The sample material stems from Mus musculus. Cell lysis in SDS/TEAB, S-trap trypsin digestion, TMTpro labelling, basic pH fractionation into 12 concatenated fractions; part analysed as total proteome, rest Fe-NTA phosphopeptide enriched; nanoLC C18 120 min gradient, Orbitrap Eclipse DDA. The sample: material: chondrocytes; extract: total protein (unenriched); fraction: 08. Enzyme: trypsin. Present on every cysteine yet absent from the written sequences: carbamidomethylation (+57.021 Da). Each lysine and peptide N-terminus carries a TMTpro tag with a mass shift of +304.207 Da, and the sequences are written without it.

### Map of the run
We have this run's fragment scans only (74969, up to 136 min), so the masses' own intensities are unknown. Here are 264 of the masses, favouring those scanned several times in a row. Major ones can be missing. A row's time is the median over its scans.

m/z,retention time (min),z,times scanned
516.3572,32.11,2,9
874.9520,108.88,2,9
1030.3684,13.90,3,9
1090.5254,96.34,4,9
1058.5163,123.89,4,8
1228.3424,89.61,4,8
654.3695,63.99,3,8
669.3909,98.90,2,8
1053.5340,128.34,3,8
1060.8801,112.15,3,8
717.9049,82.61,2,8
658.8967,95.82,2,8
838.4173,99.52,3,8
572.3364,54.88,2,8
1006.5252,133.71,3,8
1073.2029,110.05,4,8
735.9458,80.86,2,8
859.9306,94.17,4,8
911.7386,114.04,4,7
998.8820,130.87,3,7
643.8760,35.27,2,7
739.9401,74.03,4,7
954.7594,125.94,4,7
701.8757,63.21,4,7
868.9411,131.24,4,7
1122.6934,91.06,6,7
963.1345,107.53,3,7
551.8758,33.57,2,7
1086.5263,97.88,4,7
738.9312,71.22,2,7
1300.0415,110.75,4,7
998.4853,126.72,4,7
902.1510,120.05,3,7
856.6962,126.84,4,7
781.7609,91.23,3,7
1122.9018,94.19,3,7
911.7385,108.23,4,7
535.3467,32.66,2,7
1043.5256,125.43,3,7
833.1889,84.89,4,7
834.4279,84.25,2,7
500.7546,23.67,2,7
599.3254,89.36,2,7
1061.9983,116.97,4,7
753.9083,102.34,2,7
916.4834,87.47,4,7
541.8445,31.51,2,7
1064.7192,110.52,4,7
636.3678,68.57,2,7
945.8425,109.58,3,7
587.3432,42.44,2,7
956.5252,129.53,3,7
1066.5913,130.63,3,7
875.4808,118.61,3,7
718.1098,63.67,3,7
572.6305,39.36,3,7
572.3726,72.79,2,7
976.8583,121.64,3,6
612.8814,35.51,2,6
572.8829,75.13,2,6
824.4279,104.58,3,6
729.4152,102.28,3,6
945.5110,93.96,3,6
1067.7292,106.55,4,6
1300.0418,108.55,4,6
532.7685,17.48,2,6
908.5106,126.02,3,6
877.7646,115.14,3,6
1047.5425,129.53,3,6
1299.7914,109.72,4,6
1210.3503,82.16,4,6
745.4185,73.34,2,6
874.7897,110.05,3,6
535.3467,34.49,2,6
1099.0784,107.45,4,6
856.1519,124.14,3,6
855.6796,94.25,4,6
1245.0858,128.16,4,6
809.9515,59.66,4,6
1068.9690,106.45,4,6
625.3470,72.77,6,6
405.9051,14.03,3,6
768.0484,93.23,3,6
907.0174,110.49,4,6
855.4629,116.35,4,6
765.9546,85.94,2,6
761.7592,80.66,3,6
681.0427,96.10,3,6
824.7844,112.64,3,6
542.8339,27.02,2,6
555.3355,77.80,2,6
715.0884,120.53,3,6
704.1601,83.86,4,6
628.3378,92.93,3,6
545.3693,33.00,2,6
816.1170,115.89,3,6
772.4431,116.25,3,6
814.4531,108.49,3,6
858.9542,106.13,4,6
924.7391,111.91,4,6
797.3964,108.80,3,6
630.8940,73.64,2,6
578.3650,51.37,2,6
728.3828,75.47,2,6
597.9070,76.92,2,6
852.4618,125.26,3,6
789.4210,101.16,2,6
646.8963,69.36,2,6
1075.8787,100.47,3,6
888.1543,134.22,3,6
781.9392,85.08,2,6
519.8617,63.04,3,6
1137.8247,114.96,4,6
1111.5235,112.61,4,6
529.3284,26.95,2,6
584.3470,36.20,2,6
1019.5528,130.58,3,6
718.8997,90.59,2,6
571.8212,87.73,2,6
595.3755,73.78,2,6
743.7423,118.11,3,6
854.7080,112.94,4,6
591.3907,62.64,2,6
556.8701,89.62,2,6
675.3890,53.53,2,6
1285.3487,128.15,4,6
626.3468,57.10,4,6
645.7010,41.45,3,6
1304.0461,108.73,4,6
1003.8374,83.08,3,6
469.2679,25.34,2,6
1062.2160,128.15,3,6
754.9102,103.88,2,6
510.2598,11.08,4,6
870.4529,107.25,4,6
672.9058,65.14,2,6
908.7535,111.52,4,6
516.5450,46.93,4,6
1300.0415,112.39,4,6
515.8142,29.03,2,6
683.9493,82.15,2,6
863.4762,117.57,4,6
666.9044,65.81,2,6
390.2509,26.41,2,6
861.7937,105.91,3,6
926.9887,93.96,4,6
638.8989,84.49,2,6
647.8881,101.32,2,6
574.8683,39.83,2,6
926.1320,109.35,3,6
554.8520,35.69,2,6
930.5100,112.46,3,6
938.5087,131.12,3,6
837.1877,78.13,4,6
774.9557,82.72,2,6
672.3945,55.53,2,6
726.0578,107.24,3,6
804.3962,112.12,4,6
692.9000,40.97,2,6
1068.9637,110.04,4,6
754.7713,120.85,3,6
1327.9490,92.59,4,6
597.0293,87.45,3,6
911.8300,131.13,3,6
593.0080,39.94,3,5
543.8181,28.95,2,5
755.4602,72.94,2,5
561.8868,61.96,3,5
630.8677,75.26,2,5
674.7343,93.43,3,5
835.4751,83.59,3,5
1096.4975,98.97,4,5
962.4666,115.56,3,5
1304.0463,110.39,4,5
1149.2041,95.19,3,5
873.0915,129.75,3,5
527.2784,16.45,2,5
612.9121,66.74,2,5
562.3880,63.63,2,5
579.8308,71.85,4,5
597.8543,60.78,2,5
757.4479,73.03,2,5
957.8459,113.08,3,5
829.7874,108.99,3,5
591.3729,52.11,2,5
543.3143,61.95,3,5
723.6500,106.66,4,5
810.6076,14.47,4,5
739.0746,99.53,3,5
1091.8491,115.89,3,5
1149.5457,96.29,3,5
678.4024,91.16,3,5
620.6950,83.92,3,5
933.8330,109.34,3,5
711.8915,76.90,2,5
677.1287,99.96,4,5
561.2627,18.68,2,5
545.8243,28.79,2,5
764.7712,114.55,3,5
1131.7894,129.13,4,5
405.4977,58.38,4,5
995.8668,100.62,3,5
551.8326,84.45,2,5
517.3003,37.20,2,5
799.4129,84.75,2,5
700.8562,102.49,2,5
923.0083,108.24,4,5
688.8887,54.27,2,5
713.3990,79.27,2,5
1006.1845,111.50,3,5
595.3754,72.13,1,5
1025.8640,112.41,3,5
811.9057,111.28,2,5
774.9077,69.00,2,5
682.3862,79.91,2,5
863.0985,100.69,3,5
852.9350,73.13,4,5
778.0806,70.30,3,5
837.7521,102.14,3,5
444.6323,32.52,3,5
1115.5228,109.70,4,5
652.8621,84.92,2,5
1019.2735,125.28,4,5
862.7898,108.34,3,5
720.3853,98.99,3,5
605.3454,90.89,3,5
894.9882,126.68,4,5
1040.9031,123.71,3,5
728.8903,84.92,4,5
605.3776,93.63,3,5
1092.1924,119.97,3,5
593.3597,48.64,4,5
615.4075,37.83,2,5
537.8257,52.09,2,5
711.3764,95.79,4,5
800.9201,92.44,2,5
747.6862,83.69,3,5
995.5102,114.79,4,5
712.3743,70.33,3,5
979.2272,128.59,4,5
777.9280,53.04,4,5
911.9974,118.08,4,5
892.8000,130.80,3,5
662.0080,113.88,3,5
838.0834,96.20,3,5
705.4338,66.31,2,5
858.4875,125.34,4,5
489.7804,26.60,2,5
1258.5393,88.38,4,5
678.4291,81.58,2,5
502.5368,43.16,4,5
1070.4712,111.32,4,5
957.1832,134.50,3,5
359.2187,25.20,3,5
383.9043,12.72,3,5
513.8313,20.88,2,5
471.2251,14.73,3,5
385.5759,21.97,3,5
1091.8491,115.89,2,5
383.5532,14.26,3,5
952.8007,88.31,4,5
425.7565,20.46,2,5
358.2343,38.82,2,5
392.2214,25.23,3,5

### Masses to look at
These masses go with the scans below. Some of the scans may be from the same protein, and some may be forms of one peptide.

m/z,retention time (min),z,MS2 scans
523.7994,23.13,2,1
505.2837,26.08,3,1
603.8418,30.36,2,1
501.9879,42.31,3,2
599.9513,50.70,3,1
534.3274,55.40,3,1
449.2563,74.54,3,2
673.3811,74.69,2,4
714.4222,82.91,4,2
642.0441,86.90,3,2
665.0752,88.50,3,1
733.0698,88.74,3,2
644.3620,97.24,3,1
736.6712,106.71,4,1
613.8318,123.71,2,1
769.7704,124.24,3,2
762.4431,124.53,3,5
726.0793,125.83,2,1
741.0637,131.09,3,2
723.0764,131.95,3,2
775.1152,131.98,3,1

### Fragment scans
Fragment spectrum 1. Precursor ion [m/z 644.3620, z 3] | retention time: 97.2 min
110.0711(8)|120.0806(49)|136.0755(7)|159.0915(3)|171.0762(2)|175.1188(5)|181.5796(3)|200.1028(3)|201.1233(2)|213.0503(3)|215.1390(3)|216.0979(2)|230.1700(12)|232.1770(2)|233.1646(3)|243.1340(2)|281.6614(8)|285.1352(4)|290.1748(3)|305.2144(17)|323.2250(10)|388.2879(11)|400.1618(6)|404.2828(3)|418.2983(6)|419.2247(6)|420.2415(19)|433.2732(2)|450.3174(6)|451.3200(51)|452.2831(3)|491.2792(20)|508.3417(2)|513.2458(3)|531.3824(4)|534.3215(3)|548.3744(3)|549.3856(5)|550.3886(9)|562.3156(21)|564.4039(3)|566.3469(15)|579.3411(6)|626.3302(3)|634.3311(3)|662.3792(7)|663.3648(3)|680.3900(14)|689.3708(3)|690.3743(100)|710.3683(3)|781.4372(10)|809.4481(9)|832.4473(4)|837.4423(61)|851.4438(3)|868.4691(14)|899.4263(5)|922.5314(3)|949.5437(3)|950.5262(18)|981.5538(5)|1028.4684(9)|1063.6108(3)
Hits:
1. N(deam)AAQFLLSTNDK (confidence 99%)
Peaks accounted for:
451.32,y1
566.35,y2
680.39,y3
781.44,y4
868.47,y5
981.55,y6
420.24,b1
491.28,b2
562.32,b3
690.37,b4
837.44,b5
950.53,b6
1063.61,b7
662.38,y3-H2O
663.36,y3-NH3
851.44,y5-NH3
534.32,a3
809.45,a5
922.53,a6
200.10,internal-AQ
201.12,internal-LS
216.10,internal-TN
120.08,imm F
305.21,intact tag

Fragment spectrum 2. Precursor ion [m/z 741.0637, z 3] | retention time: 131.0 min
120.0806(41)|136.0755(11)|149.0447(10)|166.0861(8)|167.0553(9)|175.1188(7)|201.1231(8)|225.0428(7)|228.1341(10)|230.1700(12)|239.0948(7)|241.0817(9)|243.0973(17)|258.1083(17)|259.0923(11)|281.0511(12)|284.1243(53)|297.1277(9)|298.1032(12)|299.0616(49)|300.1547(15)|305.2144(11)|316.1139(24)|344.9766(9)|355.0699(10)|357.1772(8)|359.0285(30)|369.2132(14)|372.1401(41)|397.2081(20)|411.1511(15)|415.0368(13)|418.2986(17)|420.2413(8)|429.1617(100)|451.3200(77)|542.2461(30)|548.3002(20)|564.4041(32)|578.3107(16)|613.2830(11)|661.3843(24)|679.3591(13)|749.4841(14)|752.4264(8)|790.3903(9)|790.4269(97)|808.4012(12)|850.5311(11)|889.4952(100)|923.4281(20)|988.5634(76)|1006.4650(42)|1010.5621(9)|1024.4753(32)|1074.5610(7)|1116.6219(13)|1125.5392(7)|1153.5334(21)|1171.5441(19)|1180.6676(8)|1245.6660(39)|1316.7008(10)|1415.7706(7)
Hits:
1. DQLEVVQEAVLPADIMF (confidence 99%)
Peaks accounted for:
166.09,y1
297.13,y2
420.24,b1
548.30,b2
661.38,b3
790.43,b4
889.50,b5
988.56,b6
1116.62,b7
1245.67,b8
1316.70,b9
1415.77,b10
284.12,internal-PAD
300.15,internal-EAV
357.18,internal-VQE
397.21,internal-LPAD
120.08,imm F
305.21,intact tag

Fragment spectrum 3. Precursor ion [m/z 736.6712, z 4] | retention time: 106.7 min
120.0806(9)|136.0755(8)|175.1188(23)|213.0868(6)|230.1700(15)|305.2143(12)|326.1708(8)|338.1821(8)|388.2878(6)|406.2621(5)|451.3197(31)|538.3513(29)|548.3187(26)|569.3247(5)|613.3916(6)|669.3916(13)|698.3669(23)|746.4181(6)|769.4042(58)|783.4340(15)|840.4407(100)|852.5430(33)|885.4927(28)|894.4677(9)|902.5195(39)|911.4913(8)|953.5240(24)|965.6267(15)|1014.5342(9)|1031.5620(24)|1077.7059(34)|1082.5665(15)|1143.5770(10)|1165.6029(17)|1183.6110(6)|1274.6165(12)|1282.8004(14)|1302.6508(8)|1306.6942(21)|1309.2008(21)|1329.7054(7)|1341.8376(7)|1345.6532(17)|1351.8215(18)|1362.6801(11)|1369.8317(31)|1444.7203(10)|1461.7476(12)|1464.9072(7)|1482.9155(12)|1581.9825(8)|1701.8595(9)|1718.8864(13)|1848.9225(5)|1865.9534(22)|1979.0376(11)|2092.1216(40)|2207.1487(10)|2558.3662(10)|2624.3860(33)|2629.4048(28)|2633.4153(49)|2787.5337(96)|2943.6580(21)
Hits:
1. KDLLFGSIVAMEEPTRPIYR (confidence 99%)
Peaks accounted for:
175.12,y1
338.18,y2
548.32,y4
902.52,y7
1031.56,y8
1362.68,y11
1461.75,y12
1718.89,y15
1865.95,y16
1979.04,y17
2092.12,y18
2207.15,y19
852.54,b2
965.63,b3
613.39,b5 2+
1282.80,b6
1369.83,b7
1482.92,b8
1581.98,b9
885.49,y7-NH3
1014.53,y8-NH3
1143.58,y9-NH3
1274.62,y10-NH3
1345.65,y11-NH3
1444.72,y12-NH3
1701.86,y15-NH3
1848.92,y16-NH3
1351.82,b7-H2O
1464.91,b8-H2O
1341.84,a7
2943.66,parent
120.08,imm F
136.08,imm Y
305.21,intact tag
Likely co-fragmented peptide: TYEAALETIQNMSK/3 at m/z 736.40, with y1 451.32, y2 538.35, b2 569.32, y3 669.39, b3 698.37, b4 769.40, y4 783.43, b5 840.44, y5 911.49, b6 953.52, b7 1082.57, b8 1183.61

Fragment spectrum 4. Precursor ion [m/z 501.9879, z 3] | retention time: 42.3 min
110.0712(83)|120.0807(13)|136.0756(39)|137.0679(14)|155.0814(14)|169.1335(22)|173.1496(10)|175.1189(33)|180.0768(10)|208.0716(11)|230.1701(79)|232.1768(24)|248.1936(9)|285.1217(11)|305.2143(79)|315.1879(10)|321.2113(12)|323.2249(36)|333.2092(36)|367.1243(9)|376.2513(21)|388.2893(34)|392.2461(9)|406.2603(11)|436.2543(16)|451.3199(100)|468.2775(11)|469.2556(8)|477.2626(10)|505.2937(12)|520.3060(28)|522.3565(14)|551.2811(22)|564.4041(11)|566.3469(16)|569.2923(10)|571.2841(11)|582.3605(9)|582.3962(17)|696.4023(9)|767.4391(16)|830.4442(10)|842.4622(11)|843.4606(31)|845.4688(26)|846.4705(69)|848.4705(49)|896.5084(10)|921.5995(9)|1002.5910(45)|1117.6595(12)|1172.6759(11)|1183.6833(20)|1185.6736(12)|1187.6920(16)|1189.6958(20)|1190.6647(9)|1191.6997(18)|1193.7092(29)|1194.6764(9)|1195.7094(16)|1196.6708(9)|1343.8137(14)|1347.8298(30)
Hits: no reliable match

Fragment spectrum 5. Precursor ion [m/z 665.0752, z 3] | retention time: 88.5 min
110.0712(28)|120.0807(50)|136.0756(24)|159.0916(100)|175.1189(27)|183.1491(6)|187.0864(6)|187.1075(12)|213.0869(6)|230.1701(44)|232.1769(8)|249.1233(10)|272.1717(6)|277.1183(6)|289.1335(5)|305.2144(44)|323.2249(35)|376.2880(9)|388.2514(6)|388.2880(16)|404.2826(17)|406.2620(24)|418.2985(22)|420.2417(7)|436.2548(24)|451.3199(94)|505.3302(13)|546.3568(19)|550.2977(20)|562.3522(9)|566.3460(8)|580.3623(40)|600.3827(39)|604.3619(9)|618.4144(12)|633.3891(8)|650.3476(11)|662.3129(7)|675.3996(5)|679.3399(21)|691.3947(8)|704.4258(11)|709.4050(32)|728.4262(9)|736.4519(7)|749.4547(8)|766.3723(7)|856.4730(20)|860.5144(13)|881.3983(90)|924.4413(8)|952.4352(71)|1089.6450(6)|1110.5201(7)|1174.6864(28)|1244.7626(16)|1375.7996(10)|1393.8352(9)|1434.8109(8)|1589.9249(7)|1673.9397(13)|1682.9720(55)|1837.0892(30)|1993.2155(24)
Hits:
1. VTIMPKDIQLAR (confidence 75%)
Peaks accounted for:
175.12,y1
600.38,y5
1244.76,y8
1375.80,y9
1589.92,y11
404.28,b1
505.33,b2
618.41,b3
749.45,b4
1393.84,b7
376.29,a1
1993.22,parent
305.21,intact tag
Likely co-fragmented peptide: MNESDAWFEEK/3 at m/z 665.33, with y1 451.32, b2 550.30, y2 580.36, b3 679.34, y3 709.41, b4 766.37, y4 856.47, b5 881.40, b6 952.44

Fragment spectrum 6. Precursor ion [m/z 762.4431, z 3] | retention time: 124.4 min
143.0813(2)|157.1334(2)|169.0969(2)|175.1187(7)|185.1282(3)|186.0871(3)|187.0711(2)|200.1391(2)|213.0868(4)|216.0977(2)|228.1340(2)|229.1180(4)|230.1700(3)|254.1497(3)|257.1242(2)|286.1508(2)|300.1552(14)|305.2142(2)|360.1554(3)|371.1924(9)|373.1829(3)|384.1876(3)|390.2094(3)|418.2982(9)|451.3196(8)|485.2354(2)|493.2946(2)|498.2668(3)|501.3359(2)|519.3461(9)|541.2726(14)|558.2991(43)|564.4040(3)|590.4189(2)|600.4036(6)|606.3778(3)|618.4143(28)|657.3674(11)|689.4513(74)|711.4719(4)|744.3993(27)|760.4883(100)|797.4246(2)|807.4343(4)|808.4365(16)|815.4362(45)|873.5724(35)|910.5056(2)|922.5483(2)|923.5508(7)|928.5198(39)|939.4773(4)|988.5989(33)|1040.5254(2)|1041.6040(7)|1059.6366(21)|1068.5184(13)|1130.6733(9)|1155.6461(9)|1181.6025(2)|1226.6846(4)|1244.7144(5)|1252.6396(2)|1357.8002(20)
Hits:
1. ITVAALDAANLLASVPASQR (confidence 99%)
Peaks accounted for:
175.12,y1
390.21,y3
558.30,y5
657.37,y6
744.40,y7
815.44,y8
928.52,y9
1041.60,y10
1155.65,y11
1226.68,y12
418.30,b1
519.35,b2
618.41,b3
689.45,b4
760.49,b5
873.57,b6
988.60,b7
1059.64,b8
1130.67,b9
1244.71,b10
1357.80,b11
286.15,y2-NH3
373.18,y3-NH3
541.27,y5-NH3
797.42,y8-H2O
910.51,y9-H2O
501.34,b2-H2O
600.40,b3-H2O
590.42,a3
143.08,internal-AA
157.13,internal-AL-CO
169.10,internal-PA
185.13,internal-AL
186.09,internal-AN
187.07,internal-DA
200.14,internal-NL-CO
216.10,internal-SQ
228.13,internal-NL
229.12,internal-LD
257.12,internal-AAN
300.16,internal-ALD
371.19,internal-AALD
384.19,internal-PASQ
305.21,intact tag
Likely co-fragmented peptide: TSISDMELALPDFLK/3 at m/z 763.43, with y1 451.32, b2 493.29, y2 564.40, b3 606.38, y3 711.47, b5 808.44, y5 923.55, b6 939.48, b7 1068.52, b8 1181.60, b9 1252.64

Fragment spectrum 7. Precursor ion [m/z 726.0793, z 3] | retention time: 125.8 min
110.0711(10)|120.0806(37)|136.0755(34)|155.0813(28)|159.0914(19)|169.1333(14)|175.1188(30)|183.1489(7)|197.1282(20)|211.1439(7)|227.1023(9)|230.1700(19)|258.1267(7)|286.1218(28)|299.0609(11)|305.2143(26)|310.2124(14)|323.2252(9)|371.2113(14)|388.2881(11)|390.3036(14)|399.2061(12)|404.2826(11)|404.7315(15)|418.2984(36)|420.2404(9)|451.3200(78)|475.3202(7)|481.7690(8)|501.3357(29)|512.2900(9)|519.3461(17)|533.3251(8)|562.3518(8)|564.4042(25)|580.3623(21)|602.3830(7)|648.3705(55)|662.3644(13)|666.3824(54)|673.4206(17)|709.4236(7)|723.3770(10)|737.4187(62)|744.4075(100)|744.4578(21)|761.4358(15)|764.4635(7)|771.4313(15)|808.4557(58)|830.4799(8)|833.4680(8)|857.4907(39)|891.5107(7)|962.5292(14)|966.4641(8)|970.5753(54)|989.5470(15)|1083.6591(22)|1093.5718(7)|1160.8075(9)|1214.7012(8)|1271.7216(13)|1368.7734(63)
Hits:
1. ITM(ox)AAPGMILLPVIMER (confidence 99%)
Peaks accounted for:
175.12,y1
744.41,y6
857.49,y7
970.58,y8
1083.66,y9
1214.70,y10
1271.72,y11
1368.77,y12
418.30,b1
519.35,b2
666.38,b3
737.42,b4
808.46,b5
962.53,b7
1093.57,b8
420.24,y7-H2O 2+
533.33,y9-H2O 2+
501.34,b2-H2O
602.38,b3-CH4SO
648.37,b3-H2O
673.42,b4-CH4SO
744.46,b5-CH4SO
390.30,a1
709.42,a4
155.08,internal-PG
169.13,internal-PV-CO
183.15,internal-LP-CO
197.13,internal-PV
211.14,internal-LP
286.12,internal-PGM
310.21,internal-LPV
399.21,internal-PGMI
512.29,internal-PGMIL
305.21,intact tag

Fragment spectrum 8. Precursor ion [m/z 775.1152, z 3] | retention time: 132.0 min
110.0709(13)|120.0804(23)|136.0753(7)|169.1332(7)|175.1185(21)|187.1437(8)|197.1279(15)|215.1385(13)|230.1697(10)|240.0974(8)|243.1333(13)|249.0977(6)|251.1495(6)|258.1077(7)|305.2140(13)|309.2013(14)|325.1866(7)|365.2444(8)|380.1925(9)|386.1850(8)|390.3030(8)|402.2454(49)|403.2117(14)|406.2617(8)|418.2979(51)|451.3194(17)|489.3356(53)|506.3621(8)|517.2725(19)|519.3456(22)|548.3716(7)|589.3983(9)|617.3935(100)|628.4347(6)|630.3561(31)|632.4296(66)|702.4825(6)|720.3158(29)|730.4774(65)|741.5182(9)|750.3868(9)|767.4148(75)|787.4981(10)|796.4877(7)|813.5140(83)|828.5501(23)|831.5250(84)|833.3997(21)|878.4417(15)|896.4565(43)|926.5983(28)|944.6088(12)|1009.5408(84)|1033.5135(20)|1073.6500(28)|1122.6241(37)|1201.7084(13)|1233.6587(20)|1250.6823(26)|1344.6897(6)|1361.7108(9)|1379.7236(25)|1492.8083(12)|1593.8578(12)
Hits:
1. LAQLTLEQILEHLDNLR (confidence 99%)
Peaks accounted for:
175.12,y1
402.25,y3
517.27,y4
630.36,y5
767.41,y6
896.46,y7
1009.54,y8
1122.62,y9
1250.68,y10
1379.72,y11
1492.81,y12
1593.86,y13
418.30,b1
489.34,b2
617.39,b3
730.48,b4
831.53,b5
944.61,b6
1073.65,b7
1201.71,b8
750.39,y6-NH3
878.44,y7-H2O
1233.66,y10-NH3
1361.71,y11-H2O
813.51,b5-H2O
926.60,b6-H2O
390.30,a1
589.40,a3
702.48,a4
187.14,internal-LT-CO
197.13,internal-LT-H2O
215.14,internal-LT
240.10,internal-EQ-H2O
243.13,internal-LE
251.15,internal-HL
258.11,internal-EQ
380.19,internal-LEH
110.07,imm H
305.21,intact tag

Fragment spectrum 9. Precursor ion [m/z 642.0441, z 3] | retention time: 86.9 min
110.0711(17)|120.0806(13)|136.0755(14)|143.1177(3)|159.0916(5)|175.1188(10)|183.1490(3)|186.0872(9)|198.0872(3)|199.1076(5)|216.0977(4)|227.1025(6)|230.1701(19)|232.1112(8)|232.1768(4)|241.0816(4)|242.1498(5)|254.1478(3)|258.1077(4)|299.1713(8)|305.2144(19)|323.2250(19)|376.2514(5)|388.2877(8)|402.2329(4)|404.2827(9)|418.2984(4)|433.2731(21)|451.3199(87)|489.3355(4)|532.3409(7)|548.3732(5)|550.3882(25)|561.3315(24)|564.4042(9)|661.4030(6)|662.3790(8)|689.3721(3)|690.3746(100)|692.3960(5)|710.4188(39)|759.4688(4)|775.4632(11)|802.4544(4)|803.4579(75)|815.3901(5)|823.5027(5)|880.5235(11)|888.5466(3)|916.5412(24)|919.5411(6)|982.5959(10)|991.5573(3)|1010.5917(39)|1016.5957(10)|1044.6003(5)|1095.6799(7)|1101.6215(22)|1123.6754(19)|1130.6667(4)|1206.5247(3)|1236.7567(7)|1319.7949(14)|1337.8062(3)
Hits:
1. QQELIQGICVK (confidence 99%)
Peaks accounted for:
451.32,y1
550.39,y2
710.42,y3
823.50,y4
880.52,y5
433.27,b1
561.33,b2
690.37,b3
803.46,b4
916.54,b5
1044.60,b6
1101.62,b7
991.56,y6-NH3
662.38,a3
775.46,a4
888.55,a5
186.09,internal-QG
242.15,internal-IQ
258.11,internal-QE
299.17,internal-IQG
305.21,intact tag

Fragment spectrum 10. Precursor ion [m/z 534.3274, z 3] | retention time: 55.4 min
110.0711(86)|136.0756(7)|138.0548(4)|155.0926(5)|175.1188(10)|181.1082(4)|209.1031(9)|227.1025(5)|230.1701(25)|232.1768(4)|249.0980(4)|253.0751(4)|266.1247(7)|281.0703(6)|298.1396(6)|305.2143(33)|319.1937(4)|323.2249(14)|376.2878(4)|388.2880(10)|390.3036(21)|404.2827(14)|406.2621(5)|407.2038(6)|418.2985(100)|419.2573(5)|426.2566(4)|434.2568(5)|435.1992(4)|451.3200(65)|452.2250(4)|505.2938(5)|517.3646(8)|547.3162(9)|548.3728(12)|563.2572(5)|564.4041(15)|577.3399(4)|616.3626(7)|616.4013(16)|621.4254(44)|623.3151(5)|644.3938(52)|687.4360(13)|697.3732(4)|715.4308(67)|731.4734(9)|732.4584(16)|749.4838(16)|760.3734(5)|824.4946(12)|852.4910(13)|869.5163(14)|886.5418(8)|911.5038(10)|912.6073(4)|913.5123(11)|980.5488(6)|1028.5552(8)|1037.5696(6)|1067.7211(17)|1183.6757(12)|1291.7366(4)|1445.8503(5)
Hits:
1. LPEAHQGLK (confidence 99%)
Peaks accounted for:
451.32,y1
564.40,y2
621.43,y3
749.48,y4
886.54,y5
1183.68,y8
418.30,b1
644.39,b3
715.43,b4
852.49,b5
980.55,b6
1037.57,b7
731.47,y4-H2O
732.46,y4-NH3
869.52,y5-NH3
390.30,a1
616.40,a3
687.44,a4
824.49,a5
181.11,internal-AH-CO
209.10,internal-AH
227.10,internal-PE
266.12,internal-HQ
298.14,internal-PEA
435.20,internal-PEAH
563.26,internal-PEAHQ
110.07,imm H
305.21,intact tag

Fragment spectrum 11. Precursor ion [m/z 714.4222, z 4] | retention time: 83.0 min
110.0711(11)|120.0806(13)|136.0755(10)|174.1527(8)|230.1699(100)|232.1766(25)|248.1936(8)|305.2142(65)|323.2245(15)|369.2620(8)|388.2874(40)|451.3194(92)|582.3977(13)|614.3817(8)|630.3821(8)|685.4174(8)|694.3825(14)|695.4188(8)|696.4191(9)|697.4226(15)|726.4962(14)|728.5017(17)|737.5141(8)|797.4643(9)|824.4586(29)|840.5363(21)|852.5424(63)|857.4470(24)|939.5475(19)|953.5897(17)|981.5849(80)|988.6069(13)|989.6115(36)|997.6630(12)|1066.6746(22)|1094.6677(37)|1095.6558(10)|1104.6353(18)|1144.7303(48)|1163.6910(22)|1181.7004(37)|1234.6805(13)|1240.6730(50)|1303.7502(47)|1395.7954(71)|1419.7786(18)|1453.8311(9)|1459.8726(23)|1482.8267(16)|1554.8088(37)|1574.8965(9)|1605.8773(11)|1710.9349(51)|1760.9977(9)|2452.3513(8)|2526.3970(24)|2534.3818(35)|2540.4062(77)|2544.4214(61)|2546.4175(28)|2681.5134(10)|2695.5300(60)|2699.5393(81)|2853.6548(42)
Hits:
1. KDEISVDSLDFNKK (confidence 99%)
Peaks accounted for:
451.32,y1
997.66,y3
1144.73,y4
630.38,y5 2+
1459.87,y7
1574.90,y8
1761.00,y10
737.51,b1
369.26,b1 2+
852.54,b2
981.58,b3
1094.67,b4
1181.70,b5
1395.80,b7
1482.83,b8
1710.93,b10
1163.69,b5-H2O
953.59,a3
1066.67,a4
120.08,imm F
305.21,intact tag

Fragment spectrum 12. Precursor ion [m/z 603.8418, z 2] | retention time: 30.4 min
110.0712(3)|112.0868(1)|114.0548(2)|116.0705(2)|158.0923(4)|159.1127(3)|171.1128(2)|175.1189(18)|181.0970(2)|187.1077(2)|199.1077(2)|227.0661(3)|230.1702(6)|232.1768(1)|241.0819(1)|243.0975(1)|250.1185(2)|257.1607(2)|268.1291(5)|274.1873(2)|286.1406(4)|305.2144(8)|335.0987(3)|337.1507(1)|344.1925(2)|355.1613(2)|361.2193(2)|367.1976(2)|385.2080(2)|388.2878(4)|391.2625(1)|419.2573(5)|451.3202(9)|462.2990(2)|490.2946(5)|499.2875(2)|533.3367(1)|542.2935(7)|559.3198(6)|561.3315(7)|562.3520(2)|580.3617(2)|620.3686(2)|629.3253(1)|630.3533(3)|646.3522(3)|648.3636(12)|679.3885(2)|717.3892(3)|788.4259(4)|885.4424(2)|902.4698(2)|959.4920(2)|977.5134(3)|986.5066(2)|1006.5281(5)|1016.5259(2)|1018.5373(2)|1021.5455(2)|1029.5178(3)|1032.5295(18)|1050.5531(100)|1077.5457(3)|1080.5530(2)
Hits:
1. NAASPTSVR (confidence 99%)
Peaks accounted for:
175.12,y1
274.19,y2
361.22,y3
559.32,y5
646.35,y6
717.39,y7
788.43,y8
419.26,b1
490.29,b2
561.33,b3
648.36,b4
158.09,y1-NH3
257.16,y2-NH3
344.19,y3-NH3
542.29,y5-NH3
629.33,y6-NH3
630.35,b4-H2O
391.26,a1
462.30,a2
533.34,a3
620.37,a4
268.13,internal-SPT-H2O
286.14,internal-SPT
385.21,internal-PTSV
112.09,imm R-NH3
305.21,intact tag

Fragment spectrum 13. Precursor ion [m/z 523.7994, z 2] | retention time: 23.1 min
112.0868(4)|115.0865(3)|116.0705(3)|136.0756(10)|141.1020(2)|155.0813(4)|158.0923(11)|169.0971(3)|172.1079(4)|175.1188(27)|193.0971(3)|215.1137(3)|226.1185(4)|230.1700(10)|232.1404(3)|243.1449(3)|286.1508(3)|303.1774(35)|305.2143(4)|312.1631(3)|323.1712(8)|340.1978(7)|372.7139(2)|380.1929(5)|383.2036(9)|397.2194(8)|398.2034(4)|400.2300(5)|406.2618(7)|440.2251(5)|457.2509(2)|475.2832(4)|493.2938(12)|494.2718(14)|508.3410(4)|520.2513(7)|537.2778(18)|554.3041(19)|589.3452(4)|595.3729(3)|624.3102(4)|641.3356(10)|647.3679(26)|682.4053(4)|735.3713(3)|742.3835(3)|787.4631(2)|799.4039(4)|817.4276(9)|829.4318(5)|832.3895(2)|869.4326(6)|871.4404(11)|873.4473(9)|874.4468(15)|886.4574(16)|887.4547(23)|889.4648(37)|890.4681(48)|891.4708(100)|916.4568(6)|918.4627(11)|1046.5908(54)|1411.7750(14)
Hits:
1. TSPGPAGR (confidence 99%)
Peaks accounted for:
175.12,y1
232.14,y2
303.18,y3
400.23,y4
457.25,y5
554.30,y6
641.34,y7
406.26,b1
493.29,b2
647.37,b4
158.09,y1-NH3
215.11,y2-NH3
286.15,y3-NH3
383.20,y4-NH3
440.23,y5-NH3
537.28,y6-NH3
624.31,y7-NH3
312.16,y7-H2O 2+
475.28,b2-H2O
1046.59,parent
226.12,internal-GPA
323.17,internal-PGPA
380.19,internal-PGPAG
112.09,imm R-NH3
305.21,intact tag

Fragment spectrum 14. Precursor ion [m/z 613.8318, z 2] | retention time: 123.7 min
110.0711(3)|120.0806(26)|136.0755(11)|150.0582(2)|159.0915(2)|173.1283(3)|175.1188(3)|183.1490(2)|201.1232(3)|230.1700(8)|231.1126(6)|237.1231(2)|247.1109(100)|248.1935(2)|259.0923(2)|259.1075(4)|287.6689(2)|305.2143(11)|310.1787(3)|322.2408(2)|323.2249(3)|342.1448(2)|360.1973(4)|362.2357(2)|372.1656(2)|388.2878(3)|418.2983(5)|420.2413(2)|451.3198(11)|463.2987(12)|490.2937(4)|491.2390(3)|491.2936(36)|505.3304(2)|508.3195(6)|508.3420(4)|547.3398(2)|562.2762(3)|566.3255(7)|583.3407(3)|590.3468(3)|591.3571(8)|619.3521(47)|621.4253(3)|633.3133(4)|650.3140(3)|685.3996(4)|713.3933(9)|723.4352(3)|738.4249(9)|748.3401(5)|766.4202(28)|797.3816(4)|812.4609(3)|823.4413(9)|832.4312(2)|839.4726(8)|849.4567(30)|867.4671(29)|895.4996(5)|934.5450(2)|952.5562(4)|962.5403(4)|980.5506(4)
Hits: no reliable match

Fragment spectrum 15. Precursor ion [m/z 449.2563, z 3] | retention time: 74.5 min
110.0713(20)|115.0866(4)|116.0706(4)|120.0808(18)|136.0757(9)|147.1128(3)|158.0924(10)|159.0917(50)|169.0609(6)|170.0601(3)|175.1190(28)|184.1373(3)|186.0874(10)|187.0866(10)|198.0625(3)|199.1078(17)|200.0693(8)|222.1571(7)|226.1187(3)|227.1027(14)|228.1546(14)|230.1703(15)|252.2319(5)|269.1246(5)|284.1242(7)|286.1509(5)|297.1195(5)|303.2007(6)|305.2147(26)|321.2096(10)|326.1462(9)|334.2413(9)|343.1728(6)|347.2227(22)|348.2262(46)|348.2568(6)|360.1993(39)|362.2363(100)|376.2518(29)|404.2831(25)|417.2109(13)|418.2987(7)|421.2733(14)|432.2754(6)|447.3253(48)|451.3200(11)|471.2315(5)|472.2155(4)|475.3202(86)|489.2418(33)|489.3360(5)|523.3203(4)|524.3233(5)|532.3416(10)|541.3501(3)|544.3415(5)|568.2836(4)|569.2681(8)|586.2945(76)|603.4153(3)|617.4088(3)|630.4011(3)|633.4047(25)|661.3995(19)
Hits:
1. GLWVPEGQR (confidence 99%)
Peaks accounted for:
175.12,y1
360.20,y3
489.24,y4
586.29,y5
362.24,b1
475.32,b2
661.40,b3
158.09,y1-NH3
286.15,y2-NH3
343.17,y3-NH3
471.23,y4-H2O
472.22,y4-NH3
568.28,y5-H2O
569.27,y5-NH3
334.24,a1
447.33,a2
633.40,a3
186.09,internal-GQ
199.11,internal-PE-CO
227.10,internal-PE
284.12,internal-PEG
159.09,imm W
305.21,intact tag

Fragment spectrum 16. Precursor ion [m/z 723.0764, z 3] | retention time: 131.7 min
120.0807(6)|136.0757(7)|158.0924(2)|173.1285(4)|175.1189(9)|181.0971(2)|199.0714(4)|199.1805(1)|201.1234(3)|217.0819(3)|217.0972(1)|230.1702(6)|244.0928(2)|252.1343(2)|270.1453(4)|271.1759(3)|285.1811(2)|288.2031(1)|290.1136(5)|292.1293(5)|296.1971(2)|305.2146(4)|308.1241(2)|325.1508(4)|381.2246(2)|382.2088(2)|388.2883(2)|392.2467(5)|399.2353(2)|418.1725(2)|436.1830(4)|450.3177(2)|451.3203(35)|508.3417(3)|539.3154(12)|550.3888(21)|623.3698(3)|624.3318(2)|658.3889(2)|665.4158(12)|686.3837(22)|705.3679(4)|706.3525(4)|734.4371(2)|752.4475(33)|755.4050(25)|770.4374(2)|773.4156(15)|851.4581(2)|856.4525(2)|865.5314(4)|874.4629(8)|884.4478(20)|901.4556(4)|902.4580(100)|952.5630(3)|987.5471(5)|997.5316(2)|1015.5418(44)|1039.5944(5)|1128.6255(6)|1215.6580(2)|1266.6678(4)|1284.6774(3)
Hits:
1. SFFSEIISSISDVK (confidence 99%)
Peaks accounted for:
451.32,y1
550.39,y2
665.42,y3
752.45,y4
865.53,y5
952.56,y6
1039.59,y7
392.25,b1
539.32,b2
686.38,b3
773.42,b4
902.46,b5
1015.54,b6
1128.63,b7
1215.66,b8
734.44,y4-H2O
755.41,b4-H2O
884.45,b5-H2O
997.53,b6-H2O
1284.68,b9-H2O
658.39,a3
874.46,a5
987.55,a6
173.13,internal-IS-CO
199.07,internal-SE-H2O
201.12,internal-IS
217.08,internal-SE
120.08,imm F
305.21,intact tag

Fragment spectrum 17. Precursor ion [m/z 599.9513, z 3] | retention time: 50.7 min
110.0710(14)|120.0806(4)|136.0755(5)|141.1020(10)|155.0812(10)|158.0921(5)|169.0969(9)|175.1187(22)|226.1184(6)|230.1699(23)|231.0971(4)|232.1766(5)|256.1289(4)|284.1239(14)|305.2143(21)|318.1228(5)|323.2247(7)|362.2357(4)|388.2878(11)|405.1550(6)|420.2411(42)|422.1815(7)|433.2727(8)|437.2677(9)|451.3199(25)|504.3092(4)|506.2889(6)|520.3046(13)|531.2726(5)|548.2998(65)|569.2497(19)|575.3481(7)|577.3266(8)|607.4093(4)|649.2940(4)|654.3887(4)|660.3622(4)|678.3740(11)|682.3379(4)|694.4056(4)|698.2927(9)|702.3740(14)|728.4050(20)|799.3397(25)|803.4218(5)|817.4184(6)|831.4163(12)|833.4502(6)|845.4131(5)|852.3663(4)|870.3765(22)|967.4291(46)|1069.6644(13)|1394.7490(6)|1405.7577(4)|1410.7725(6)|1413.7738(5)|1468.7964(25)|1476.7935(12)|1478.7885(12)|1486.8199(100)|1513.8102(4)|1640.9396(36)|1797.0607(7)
Hits:
1. DQPGEPATEFSCR (confidence 99%)
Peaks accounted for:
175.12,y1
422.18,y3
569.25,y4
698.29,y5
799.34,y6
870.38,y7
967.43,y8
420.24,b1
548.30,b2
702.37,b4
831.42,b5
158.09,y1-NH3
318.12,y2-NH3
405.16,y3-NH3
852.37,y7-H2O
531.27,b2-NH3
520.30,a2
803.42,a5
284.12,internal-PGE
120.08,imm F
305.21,intact tag

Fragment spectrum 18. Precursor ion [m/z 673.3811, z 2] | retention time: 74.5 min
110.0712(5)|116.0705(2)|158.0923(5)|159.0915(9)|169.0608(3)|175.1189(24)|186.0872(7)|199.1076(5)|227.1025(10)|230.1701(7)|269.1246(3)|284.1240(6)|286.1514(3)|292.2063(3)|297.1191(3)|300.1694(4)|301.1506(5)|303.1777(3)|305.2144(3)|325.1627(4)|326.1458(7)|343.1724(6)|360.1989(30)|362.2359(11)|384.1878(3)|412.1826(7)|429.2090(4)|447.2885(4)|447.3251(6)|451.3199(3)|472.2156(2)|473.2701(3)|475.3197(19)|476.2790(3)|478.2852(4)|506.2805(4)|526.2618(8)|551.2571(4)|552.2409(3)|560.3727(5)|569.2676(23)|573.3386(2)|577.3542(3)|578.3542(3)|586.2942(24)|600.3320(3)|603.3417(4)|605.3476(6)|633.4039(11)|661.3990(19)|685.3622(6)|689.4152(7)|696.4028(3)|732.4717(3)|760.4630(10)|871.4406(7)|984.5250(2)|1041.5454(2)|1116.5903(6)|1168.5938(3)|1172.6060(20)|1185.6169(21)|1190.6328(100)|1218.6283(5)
Same neutral mass as scan 15, at another charge and at about the same time. Shared peaks include scan 15's b1, b2, b3, y1, y3 and y5.
Hits:
1. GLWVPEGQR (confidence 99%)
Peaks accounted for:
175.12,y1
303.18,y2
360.20,y3
586.29,y5
685.36,y6
871.44,y7
984.53,y8
362.24,b1
475.32,b2
661.40,b3
760.46,b4
158.09,y1-NH3
286.15,y2-NH3
343.17,y3-NH3
472.22,y4-NH3
569.27,y5-NH3
447.33,a2
633.40,a3
732.47,a4
186.09,internal-GQ
199.11,internal-PE-CO
227.10,internal-PE
284.12,internal-PEG
300.17,internal-LW
412.18,internal-PEGQ
159.09,imm W
305.21,intact tag

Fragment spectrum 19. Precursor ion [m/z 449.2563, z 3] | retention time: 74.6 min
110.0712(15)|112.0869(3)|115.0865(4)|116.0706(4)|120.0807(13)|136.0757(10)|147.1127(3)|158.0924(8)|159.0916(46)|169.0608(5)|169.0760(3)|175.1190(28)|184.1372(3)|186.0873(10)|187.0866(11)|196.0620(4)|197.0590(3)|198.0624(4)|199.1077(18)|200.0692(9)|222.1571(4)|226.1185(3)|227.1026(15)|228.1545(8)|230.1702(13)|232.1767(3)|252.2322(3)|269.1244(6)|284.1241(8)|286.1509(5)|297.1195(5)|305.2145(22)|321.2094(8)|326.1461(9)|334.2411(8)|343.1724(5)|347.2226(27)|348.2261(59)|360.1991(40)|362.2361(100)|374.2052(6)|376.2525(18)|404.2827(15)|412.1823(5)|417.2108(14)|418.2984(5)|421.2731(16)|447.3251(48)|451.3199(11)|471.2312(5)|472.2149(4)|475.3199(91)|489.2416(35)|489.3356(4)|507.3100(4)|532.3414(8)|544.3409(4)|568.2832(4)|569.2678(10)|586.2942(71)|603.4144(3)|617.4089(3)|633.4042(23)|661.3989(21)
The same precursor as scan 15 and at about the same time. The peaks in common include scan 15's b1, b2, b3, y1, y3, y4 and y5.
Hits:
1. GLWVPEGQR (confidence 99%)
Peaks accounted for:
175.12,y1
360.20,y3
489.24,y4
586.29,y5
362.24,b1
475.32,b2
661.40,b3
158.09,y1-NH3
286.15,y2-NH3
343.17,y3-NH3
471.23,y4-H2O
472.21,y4-NH3
568.28,y5-H2O
569.27,y5-NH3
334.24,a1
447.33,a2
633.40,a3
186.09,internal-GQ
199.11,internal-PE-CO
227.10,internal-PE
284.12,internal-PEG
412.18,internal-PEGQ
112.09,imm R-NH3
159.09,imm W
305.21,intact tag

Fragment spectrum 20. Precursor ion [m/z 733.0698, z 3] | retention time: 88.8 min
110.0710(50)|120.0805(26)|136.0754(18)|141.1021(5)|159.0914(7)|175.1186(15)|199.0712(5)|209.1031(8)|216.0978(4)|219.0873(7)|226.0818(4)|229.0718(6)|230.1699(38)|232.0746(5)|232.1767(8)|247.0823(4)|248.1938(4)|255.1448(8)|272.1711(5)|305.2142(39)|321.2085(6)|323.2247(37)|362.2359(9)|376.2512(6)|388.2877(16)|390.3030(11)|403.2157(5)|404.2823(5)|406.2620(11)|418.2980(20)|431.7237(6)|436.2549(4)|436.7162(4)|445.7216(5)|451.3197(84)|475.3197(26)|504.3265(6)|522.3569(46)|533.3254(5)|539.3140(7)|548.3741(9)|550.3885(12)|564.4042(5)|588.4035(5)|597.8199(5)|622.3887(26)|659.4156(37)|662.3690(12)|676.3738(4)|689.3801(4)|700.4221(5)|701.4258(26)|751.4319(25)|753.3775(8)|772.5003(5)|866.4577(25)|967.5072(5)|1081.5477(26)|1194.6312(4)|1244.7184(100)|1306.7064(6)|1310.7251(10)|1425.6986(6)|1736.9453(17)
Hits:
1. GLFEDTNLCAIHAK (confidence 99%)
Peaks accounted for:
451.32,y1
522.36,y2
659.42,y3
772.50,y4
362.24,b1
475.32,b2
622.39,b3
751.43,b4
866.46,b5
967.51,b6
1081.55,b7
1194.63,b8
1425.70,b10
209.10,internal-HA
216.10,internal-TN
232.07,internal-CA
110.07,imm H
120.08,imm F
305.21,intact tag

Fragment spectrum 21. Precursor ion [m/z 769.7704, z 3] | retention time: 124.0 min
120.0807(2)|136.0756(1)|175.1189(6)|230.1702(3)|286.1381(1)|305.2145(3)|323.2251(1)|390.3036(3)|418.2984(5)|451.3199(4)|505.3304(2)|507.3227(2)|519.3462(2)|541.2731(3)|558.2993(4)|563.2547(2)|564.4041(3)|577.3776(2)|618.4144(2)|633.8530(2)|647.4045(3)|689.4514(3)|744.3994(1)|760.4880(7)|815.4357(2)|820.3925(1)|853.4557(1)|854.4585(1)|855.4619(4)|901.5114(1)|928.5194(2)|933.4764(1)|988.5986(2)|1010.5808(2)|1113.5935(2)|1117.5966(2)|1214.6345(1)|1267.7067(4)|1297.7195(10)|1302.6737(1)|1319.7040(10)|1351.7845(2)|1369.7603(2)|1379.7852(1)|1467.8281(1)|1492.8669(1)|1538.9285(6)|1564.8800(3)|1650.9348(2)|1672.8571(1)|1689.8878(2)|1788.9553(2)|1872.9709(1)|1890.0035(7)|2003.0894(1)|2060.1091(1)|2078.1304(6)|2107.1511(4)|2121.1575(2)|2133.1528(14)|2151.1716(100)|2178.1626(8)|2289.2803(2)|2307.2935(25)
Relative to scan 6, the neutral mass is about 21.98 Da heavier. Recurring here: that scan's b3, b4, b5, y1, y5, y7, y8 and y9. Shifted by that mass: that scan's b7 to 1010.58, b11 to 1379.79.
Hits:
1. ITVAALDAANLLASVPASQR plus a sodium ion in place of a proton (+21.982 Da), site not determined (confidence 90%)
Peaks accounted for:
175.12,y1
558.30,y5
744.40,y7
815.44,y8
928.52,y9
1297.72,y13
1689.89,y17
1788.96,y18
1890.00,y19
418.30,b1
519.35,b2
618.41,b3
689.45,b4
760.49,b5
1010.58,b7
1379.79,b11
1492.87,b12
1650.93,b14
541.27,y5-NH3
1672.86,y17-NH3
1872.97,y19-NH3
390.30,a1
1351.78,a11
2307.29,parent
305.21,intact tag

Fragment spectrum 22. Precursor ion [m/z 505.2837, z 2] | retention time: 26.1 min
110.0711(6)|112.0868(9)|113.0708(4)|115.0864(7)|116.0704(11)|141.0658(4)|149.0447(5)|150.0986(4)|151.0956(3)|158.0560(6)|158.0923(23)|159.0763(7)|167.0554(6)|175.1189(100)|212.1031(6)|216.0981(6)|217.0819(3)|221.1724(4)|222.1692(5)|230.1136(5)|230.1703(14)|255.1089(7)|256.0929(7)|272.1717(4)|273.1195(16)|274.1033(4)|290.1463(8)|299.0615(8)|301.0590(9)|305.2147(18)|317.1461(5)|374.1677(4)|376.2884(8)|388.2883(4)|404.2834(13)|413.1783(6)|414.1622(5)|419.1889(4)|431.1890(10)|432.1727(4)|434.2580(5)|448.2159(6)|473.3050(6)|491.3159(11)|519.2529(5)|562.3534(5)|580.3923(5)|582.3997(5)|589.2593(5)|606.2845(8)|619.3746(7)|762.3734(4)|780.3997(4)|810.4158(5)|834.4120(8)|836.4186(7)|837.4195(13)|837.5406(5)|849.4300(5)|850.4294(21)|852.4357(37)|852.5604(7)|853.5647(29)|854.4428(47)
Hits:
1. VSAGTDR (confidence 99%)
Peaks accounted for:
175.12,y1
290.15,y2
448.22,y4
519.25,y5
606.28,y6
404.28,b1
491.32,b2
562.35,b3
619.37,b4
158.09,y1-NH3
273.12,y2-NH3
374.17,y3-NH3
431.19,y4-NH3
216.10,y4-NH3 2+
589.26,y6-NH3
473.31,b2-H2O
376.29,a1
212.10,internal-AGT-H2O
230.11,internal-AGT
256.09,internal-GTD-H2O
274.10,internal-GTD
317.15,internal-SAGT
112.09,imm R-NH3
305.21,intact tag

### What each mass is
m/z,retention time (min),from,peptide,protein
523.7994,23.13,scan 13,TSPGPAGR,Noc2l
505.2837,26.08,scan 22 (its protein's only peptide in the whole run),VSAGTDR,Arb2a (rests on one peptide)
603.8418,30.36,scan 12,NAASPTSVR,Sfxn2
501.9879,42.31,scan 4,not assigned,-
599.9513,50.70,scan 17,DQPGEPATEFSCR,Cspg4
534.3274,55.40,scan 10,LPEAHQGLK,Noc2l
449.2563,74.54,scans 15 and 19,GLWVPEGQR,Cspg4
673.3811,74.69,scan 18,GLWVPEGQR,Cspg4
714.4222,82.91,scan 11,KDEISVDSLDFNKK,Ppp2r2a (or a close relative)
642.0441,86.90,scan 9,QQELIQGICVK,Sfxn2
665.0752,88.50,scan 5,VTIMPKDIQLAR (uncertain),"H3-3a (or a close relative), if the peptide is right"
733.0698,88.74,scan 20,GLFEDTNLCAIHAK,H3-3a (or a close relative)
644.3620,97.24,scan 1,N(deam)AAQFLLSTNDK,Ppp2r2a
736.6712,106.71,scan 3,KDLLFGSIVAMEEPTRPIYR,Cspg4
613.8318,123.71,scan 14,not assigned,-
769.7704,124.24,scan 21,"ITVAALDAANLLASVPASQR and a sodium ion in place of a proton (+21.982 Da), position not fixed by the fragments",Cspg4
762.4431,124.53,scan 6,ITVAALDAANLLASVPASQR,Cspg4
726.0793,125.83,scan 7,ITM(ox)AAPGMILLPVIMER,Sfxn2
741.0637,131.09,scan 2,DQLEVVQEAVLPADIMF,Cspg4
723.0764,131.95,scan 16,SFFSEIISSISDVK,Ppp2r2a (or a close relative)
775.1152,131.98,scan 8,LAQLTLEQILEHLDNLR,Ints3

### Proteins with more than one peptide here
- Scans 1, 11 and 16: 3 peptides of Serine/threonine-protein phosphatase 2A 55 kDa regulatory subunit B alpha isoform (Ppp2r2a, Q6P1F6). These scans cover residues 106-117, 279-292 and 405-418 of its 447 residues. 2 of the peptides could also come from a close relative.
- Scans 2, 3, 6, 15, 17, 18, 19 and 21: 5 peptides of Chondroitin sulfate proteoglycan 4 (Cspg4, Q8VHY0). These scans cover residues 608-620, 1066-1085, 1265-1281, 1717-1725 and 1728-1747 of its 2327 residues.
- Scans 7, 9 and 12: 3 peptides of Sideroflexin-2 (Sfxn2, Q925N2). These scans cover residues 136-144, 197-207 and 233-249 of its 322 residues.
- Scans 10 and 13: 2 peptides of Nucleolar complex protein 2 homolog (Noc2l, Q9WV70). These scans cover residues 55-62 and 690-698 of its 747 residues.